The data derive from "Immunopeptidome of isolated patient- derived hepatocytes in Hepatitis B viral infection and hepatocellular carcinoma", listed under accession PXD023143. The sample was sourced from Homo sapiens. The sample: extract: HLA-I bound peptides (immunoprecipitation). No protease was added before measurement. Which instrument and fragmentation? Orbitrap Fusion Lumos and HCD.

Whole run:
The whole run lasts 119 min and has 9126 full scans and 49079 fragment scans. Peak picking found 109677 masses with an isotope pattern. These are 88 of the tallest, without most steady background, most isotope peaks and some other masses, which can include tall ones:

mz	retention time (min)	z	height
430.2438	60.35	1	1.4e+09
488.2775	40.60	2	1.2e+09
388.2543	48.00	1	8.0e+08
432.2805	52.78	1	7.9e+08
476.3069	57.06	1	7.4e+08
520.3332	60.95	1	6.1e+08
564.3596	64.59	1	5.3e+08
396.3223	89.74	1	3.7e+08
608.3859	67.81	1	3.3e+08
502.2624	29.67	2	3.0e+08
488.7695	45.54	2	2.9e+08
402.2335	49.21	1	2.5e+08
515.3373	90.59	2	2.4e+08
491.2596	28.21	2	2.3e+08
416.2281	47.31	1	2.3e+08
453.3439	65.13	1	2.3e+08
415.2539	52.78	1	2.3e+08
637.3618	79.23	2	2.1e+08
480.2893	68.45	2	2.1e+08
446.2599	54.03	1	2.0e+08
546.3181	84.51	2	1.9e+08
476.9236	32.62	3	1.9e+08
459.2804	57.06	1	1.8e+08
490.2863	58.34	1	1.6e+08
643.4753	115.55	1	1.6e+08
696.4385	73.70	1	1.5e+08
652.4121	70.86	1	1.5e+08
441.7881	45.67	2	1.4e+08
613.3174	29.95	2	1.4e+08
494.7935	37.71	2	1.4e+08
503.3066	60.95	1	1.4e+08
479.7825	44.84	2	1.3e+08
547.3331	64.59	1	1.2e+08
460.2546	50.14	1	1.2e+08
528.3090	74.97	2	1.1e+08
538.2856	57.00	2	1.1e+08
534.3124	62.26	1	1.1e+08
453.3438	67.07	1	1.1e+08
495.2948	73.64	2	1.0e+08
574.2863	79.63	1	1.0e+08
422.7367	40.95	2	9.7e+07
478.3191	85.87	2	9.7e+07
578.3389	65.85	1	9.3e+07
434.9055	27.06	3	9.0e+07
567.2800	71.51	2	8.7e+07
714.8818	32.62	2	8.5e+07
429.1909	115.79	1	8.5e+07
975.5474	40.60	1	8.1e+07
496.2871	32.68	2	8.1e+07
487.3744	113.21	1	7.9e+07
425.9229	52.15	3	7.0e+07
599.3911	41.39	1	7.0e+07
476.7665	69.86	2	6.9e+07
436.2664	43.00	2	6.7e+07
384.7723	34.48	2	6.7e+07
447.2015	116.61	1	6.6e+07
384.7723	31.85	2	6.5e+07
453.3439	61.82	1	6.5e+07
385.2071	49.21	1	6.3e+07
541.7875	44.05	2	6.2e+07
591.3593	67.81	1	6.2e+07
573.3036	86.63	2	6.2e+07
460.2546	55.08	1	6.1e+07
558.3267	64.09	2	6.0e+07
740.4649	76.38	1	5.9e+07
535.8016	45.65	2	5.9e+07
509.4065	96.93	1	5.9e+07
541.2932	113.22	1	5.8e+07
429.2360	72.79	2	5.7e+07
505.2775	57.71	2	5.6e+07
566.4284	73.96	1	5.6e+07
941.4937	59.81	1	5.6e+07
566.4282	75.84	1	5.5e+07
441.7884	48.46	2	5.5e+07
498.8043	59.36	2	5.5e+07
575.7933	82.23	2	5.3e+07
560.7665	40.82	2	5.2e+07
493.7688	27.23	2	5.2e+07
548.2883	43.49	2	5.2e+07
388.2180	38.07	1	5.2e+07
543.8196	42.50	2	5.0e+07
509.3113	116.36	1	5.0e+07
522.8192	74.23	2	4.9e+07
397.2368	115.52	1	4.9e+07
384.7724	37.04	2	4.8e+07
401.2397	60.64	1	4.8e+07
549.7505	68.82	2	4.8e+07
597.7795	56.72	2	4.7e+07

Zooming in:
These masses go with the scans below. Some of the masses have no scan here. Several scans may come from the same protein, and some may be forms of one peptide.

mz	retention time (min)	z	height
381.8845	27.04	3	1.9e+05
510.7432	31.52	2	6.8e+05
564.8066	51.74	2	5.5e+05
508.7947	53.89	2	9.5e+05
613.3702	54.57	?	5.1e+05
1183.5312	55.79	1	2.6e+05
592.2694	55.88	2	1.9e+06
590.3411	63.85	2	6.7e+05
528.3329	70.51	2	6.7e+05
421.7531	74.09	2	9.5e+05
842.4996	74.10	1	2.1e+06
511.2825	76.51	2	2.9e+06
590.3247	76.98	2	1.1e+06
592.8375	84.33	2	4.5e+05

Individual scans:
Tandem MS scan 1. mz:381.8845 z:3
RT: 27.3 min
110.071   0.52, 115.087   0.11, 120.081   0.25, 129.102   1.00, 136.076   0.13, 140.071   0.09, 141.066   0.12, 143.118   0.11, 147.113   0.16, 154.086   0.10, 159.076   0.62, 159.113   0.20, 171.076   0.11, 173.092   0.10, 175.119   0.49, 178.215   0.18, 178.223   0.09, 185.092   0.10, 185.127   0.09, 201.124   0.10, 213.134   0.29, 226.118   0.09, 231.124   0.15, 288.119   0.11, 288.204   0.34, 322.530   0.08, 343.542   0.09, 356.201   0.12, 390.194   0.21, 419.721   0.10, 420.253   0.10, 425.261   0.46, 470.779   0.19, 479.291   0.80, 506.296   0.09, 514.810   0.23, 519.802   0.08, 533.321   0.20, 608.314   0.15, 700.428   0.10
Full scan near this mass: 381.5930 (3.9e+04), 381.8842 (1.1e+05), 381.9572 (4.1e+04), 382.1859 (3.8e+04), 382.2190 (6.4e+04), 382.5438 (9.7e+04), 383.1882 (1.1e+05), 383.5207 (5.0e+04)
Putative peptide: DATRFKHLR (secure)
Protein: Apolipoprotein B-100 (APOB, P04114)
Fragment assignments: 110.07 is Imm-H | 120.08 is Imm-F | 159.08 is a2 | 173.09 is internal AT | 175.12 is y1 | 213.13 is y3²⁺ | 288.12 is b3 | 288.20 is y2 | 343.54 is y8³⁺ | 419.72 is b7-H2O²⁺ | 420.25 is y6-NH3²⁺ | 425.26 is y3 | 470.78 is y7-NH3²⁺ | 479.29 is y7²⁺ | 506.30 is y8-NH3²⁺ | 514.81 is y8²⁺ | 533.32 is internal TRFK | 700.43 is y5

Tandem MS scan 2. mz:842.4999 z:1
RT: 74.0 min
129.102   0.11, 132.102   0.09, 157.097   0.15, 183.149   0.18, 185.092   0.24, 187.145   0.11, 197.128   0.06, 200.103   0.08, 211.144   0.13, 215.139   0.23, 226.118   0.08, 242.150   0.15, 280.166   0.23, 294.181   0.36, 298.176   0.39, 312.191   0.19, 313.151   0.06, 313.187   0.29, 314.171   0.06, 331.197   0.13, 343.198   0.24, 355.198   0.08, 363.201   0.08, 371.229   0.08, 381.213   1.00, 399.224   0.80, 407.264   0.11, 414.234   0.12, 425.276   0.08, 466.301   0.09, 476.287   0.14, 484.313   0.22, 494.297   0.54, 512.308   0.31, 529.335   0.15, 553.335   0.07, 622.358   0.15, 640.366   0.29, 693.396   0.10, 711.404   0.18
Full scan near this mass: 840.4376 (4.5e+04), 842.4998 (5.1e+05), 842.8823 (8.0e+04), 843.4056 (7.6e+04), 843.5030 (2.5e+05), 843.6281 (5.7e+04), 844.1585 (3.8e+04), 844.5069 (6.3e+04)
Putative peptide: SPITLQAL (probable)
Protein: Apolipoprotein B-100 (APOB, P04114)
Fragment assignments: 132.10 is y1 | 157.10 is a2 | 183.15 is internal PI-CO | 185.09 is b2 | 187.15 is internal IT-CO | 197.13 is internal IT-H2O | 200.10 is internal QA | 211.14 is internal PI | 215.14 is internal IT | 242.15 is internal LQ | 294.18 is internal PIT-H2O | 298.18 is b3 | 312.19 is internal PIT | 313.19 is y3-H2O | 331.20 is y3 | 343.20 is internal TLQ | 371.23 is a4 | 381.21 is b4-H2O | 399.22 is b4 | 414.23 is internal TLQA | 425.28 is internal PITL | 484.31 is a5 | 494.30 is b5-H2O | 512.31 is b5 | 553.34 is internal PITLQ | 622.36 is b6-H2O | 640.37 is b6 | 693.40 is b7-H2O | 711.40 is b7

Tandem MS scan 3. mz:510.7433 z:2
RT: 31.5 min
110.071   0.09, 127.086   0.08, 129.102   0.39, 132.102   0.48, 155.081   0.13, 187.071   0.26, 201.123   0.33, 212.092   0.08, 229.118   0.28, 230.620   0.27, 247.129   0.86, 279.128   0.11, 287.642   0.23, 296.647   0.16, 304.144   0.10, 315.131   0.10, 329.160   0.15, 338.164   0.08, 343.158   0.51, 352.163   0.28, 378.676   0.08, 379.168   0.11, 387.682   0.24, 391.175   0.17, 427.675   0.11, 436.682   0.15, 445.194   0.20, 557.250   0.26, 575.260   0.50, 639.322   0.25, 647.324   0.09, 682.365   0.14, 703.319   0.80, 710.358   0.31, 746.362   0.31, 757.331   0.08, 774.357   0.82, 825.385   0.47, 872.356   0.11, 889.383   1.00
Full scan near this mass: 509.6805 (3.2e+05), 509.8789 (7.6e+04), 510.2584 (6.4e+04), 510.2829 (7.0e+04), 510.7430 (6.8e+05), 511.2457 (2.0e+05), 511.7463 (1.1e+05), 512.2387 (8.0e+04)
Putative peptide: M[Oxidation]RSPSQADI (secure)
Protein: Apolipoprotein B-100 (APOB, P04114)
Fragment assignments: 132.10 is y1 | 187.07 is internal AD | 229.12 is y2-H2O | 247.13 is y2 | 279.13 is b5-H2O²⁺ | 304.14 is b2 | 315.13 is internal QAD | 343.16 is b6-H2O²⁺ | 352.16 is b6²⁺ | 378.68 is b7-H2O²⁺ | 379.17 is b7-NH3²⁺ | 387.68 is b7²⁺ | 391.18 is b3 | 436.68 is b8-NH3²⁺ | 445.19 is b8²⁺ | 557.25 is b5-H2O | 575.26 is b5 | 639.32 is b6-CH4SO | 703.32 is b6 | 710.36 is b7-CH4SO | 746.36 is a7 | 757.33 is b7-NH3 | 774.36 is b7 | 825.39 is b8-CH4SO | 872.36 is b8-NH3 | 889.38 is b8

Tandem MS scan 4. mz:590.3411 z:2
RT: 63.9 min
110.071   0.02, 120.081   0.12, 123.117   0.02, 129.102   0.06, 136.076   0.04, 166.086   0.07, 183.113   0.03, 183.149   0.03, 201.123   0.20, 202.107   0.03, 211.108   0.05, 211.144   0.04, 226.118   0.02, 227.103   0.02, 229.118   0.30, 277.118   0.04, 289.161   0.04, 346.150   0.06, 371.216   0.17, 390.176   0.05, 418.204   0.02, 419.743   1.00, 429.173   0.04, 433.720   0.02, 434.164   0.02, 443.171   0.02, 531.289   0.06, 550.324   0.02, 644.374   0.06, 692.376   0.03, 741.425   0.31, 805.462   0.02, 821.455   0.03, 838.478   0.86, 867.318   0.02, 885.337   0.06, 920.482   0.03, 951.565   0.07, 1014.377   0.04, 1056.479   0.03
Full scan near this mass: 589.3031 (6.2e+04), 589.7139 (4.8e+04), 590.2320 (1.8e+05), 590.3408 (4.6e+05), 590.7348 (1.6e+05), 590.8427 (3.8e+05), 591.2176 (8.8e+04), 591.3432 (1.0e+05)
Putative peptide: EVIPPLIENR (secure)
Protein: Apolipoprotein B-100 (APOB, P04114)
Fragment assignments: 183.15 is internal IP-CO | 201.12 is a2 | 211.11 is b2-H2O | 211.14 is internal IP | 229.12 is b2 | 289.16 is y2 | 371.22 is y6²⁺ | 418.20 is y3 | 419.74 is y7²⁺ | 531.29 is y4 | 550.32 is internal PPLIE | 644.37 is y5 | 741.43 is y6 | 821.46 is y7-NH3 | 838.48 is y7 | 951.57 is y8

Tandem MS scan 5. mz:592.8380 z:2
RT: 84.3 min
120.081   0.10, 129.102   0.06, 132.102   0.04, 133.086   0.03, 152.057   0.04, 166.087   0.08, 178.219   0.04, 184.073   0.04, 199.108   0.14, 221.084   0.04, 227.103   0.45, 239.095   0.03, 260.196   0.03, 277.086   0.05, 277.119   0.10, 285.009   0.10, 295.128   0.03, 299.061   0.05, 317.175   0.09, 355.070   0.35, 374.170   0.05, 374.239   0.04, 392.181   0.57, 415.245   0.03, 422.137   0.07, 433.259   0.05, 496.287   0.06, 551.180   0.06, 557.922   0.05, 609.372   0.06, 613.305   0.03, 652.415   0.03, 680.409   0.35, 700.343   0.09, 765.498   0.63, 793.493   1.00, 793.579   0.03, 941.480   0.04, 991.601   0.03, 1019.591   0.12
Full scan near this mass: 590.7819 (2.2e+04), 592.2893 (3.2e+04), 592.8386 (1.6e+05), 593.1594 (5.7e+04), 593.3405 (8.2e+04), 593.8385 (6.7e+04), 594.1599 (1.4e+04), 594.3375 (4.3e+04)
Putative peptide: RLPEIAIPEF (secure)
Protein: Apolipoprotein B-100 (APOB, P04114)
Fragment assignments: 120.08 is Imm-F | 166.09 is y1 | 199.11 is internal PE-CO | 227.10 is internal PE | 277.12 is y2-H2O | 295.13 is y2 | 374.17 is y3-H2O | 392.18 is y3 | 496.29 is b4 | 609.37 is b5 | 652.42 is a6 | 680.41 is b6 | 765.50 is a7 | 793.49 is b7 | 1019.59 is b9

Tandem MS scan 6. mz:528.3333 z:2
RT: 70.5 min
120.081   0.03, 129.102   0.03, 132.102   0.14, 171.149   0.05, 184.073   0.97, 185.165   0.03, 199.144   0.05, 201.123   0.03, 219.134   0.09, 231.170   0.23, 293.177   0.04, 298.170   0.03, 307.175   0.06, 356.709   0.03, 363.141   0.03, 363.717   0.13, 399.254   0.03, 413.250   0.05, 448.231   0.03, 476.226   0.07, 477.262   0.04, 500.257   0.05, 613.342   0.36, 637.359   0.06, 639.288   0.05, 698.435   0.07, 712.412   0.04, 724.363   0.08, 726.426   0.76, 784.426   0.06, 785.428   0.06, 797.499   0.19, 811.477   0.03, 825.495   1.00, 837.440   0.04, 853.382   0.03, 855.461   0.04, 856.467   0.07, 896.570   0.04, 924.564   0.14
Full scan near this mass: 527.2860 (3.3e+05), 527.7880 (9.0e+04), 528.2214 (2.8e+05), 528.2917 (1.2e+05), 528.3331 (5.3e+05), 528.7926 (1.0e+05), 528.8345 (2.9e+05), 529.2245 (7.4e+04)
Putative peptide: NRQTIIVVL (secure)
Protein: Apolipoprotein B-100 (APOB, P04114)
Fragment assignments: 132.10 is y1 | 171.15 is internal VV-CO | 199.14 is internal VV | 231.17 is y2 | 298.17 is b5-H2O²⁺ | 307.18 is b5²⁺ | 363.72 is b6²⁺ | 413.25 is b7²⁺ | 500.26 is b4 | 613.34 is b5 | 698.44 is a6 | 726.43 is b6 | 797.50 is a7 | 825.50 is b7 | 896.57 is a8 | 924.56 is b8

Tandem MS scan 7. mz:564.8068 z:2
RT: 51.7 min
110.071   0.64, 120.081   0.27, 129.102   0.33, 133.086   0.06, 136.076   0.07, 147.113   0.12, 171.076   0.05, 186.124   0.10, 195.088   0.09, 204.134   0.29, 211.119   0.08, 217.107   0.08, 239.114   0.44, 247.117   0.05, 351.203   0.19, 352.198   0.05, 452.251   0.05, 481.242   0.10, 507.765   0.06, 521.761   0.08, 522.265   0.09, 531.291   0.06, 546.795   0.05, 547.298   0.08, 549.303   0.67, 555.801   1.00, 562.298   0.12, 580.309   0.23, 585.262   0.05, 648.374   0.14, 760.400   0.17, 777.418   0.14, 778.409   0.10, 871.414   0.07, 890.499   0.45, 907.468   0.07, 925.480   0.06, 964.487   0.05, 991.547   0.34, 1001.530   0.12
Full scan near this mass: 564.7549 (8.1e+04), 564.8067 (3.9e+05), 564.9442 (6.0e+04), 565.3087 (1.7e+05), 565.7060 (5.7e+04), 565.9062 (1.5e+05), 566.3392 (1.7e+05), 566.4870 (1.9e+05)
Putative peptide: HTIEVPTFGK (secure)
Protein: Apolipoprotein B-100 (APOB, P04114)
Fragment assignments: 110.07 is Imm-H | 120.08 is Imm-F | 129.10 is y1-H2O | 147.11 is y1 | 186.12 is y2-H2O | 204.13 is y2 | 211.12 is a2 | 239.11 is b2 | 351.20 is y3 | 352.20 is b3 | 452.25 is y4 | 481.24 is b4 | 531.29 is y5-H2O | 549.30 is y5 | 555.80 is prec-H2O²⁺ | 562.30 is b5-H2O | 580.31 is b5 | 648.37 is y6 | 760.40 is b7-H2O | 777.42 is y7 | 778.41 is b7 | 890.50 is y8 | 907.47 is b8-H2O | 925.48 is b8 | 964.49 is b9-H2O | 991.55 is y9

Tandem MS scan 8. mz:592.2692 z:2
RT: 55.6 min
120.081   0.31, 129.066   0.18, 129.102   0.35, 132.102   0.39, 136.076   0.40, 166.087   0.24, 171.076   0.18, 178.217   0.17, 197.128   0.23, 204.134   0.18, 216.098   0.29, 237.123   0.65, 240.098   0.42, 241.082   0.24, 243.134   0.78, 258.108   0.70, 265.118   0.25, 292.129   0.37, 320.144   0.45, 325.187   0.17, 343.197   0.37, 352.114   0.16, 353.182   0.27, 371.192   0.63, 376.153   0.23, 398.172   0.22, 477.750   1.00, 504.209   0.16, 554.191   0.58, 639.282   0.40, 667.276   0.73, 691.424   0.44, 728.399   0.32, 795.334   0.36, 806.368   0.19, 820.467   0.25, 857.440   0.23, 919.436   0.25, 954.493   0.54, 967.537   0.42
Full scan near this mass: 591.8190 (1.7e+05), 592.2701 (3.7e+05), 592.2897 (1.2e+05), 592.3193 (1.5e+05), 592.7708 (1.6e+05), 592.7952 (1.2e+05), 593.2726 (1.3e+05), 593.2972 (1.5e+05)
Putative peptide: YQM[Oxidation]DIQQEL (secure)
Protein: Apolipoprotein B-100 (APOB, P04114)
Fragment assignments: 132.10 is y1 | 136.08 is Imm-Y | 243.13 is y2-H2O | 292.13 is b2 | 371.19 is y3-H2O | 376.15 is internal M[Oxidation]DI | 504.21 is internal QM[Oxidation]DI | 554.19 is b4 | 639.28 is a5 | 667.28 is b5 | 795.33 is b6

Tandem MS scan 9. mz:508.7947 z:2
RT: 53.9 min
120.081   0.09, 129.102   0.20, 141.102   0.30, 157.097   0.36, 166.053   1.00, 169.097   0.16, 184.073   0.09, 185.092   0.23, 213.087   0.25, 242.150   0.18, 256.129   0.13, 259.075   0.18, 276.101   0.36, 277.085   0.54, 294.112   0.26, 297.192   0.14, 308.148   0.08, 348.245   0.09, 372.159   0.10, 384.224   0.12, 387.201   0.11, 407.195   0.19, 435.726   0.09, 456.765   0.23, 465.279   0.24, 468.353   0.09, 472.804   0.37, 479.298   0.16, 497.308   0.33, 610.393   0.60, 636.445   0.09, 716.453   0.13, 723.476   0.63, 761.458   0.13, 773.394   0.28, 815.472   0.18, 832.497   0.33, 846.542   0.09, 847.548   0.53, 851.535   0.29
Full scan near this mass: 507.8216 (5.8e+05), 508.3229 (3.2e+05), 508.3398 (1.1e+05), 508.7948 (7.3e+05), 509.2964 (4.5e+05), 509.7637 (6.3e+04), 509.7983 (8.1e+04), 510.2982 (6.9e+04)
Putative peptide: SPAKLLLQM[Oxidation] (secure)
Protein: Apolipoprotein B-100 (APOB, P04114)
Fragment assignments: 141.10 is internal PA-CO | 157.10 is a2 | 166.05 is y1 | 169.10 is internal PA | 185.09 is b2 | 242.15 is internal LQ | 256.13 is b3 | 276.10 is y2-H2O | 277.09 is y2-NH3 | 294.11 is y2 | 297.19 is internal PAK | 384.22 is b4 | 407.20 is y3 | 456.77 is y8-NH3²⁺ | 465.28 is y8²⁺ | 468.35 is internal KLLL | 479.30 is b5-H2O | 497.31 is b5 | 610.39 is b6 | 636.45 is internal PAKLLL | 723.48 is b7 | 761.46 is y6 | 815.47 is y7-NH3 | 832.50 is y7 | 851.54 is b8

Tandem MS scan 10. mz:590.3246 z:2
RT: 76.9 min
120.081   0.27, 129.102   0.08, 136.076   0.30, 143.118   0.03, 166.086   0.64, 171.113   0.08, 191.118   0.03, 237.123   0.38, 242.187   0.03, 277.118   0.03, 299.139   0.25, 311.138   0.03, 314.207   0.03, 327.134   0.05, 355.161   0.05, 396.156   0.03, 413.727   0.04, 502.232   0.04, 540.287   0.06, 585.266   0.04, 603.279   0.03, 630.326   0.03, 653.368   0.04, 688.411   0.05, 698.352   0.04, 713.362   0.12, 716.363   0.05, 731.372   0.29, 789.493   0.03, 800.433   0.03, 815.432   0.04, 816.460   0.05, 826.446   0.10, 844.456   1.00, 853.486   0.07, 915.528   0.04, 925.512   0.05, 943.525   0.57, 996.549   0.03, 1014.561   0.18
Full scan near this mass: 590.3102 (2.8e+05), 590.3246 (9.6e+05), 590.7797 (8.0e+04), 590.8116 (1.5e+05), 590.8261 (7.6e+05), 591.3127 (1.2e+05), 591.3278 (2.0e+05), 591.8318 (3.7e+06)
Putative peptide: KPQEFTIVAF (secure)
Protein: Apolipoprotein B-100 (APOB, P04114)
Fragment assignments: 120.08 is Imm-F | 143.12 is internal VA-CO | 166.09 is y1 | 171.11 is internal VA | 237.12 is y2 | 277.12 is internal EF | 314.21 is internal TIV | 355.16 is internal PQE | 413.73 is b7-H2O²⁺ | 502.23 is internal PQEF | 603.28 is internal PQEFT | 630.33 is b5 | 713.36 is b6-H2O | 716.36 is internal PQEFTI | 731.37 is b6 | 816.46 is a7 | 844.46 is b7 | 915.53 is a8 | 925.51 is b8-H2O | 943.53 is b8 | 996.55 is b9-H2O | 1014.56 is b9

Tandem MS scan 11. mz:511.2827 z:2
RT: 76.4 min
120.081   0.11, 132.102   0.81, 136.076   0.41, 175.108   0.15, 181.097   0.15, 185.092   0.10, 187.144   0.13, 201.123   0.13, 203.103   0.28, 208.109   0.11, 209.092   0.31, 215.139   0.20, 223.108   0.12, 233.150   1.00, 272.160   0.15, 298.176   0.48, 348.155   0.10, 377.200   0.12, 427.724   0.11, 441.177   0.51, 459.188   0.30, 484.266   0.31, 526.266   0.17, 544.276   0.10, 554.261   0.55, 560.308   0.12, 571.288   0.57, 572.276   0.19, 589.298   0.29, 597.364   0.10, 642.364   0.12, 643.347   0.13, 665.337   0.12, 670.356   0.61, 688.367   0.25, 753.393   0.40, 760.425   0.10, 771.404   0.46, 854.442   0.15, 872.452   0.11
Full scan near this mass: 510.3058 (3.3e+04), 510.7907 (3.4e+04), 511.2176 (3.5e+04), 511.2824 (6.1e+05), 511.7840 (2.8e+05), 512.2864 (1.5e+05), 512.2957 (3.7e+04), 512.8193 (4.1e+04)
Putative peptide: QPYSLVTTL (probable)
Protein: Apolipoprotein B-100 (APOB, P04114)
Fragment assignments: 132.10 is y1 | 136.08 is Imm-Y | 175.11 is internal TT-CO | 185.09 is internal TT-H2O | 201.12 is internal SL | 203.10 is internal TT | 208.11 is b2-H2O | 209.09 is b2-NH3 | 215.14 is y2-H2O | 233.15 is y2 | 348.16 is internal PYS | 459.19 is b4-NH3 | 560.31 is internal PYSLV | 571.29 is b5-H2O | 572.28 is b5-NH3 | 589.30 is b5 | 670.36 is b6-H2O | 688.37 is b6 | 771.40 is b7-H2O | 872.45 is b8-H2O

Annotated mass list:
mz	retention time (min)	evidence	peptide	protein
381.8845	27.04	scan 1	DATRFKHLR	APOB
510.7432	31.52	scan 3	M[Oxidation]RSPSQADI	APOB
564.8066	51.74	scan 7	HTIEVPTFGK	APOB
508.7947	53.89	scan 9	SPAKLLLQM[Oxidation]	APOB
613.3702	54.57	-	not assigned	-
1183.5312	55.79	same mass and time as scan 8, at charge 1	YQM[Oxidation]DIQQEL	APOB
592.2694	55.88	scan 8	YQM[Oxidation]DIQQEL	APOB
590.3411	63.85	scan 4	EVIPPLIENR	APOB
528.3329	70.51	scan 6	NRQTIIVVL	APOB
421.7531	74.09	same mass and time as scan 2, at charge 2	SPITLQAL	APOB
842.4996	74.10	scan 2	SPITLQAL	APOB
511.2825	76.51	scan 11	QPYSLVTTL	APOB
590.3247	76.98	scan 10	KPQEFTIVAF	APOB
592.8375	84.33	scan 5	RLPEIAIPEF	APOB

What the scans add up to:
- Scans 1, 2, 3, 4, 5, 6, 7, 8, 9, 10 and 11: 11 peptides of Apolipoprotein B-100 (APOB, P04114). These scans cover residues 42-50, 375-382, 566-574, 951-960, 1142-1150, 1789-1797, 2048-2057, 2084-2092, 2524-2532, 2712-2721 and 2748-2757 of its 4563 residues.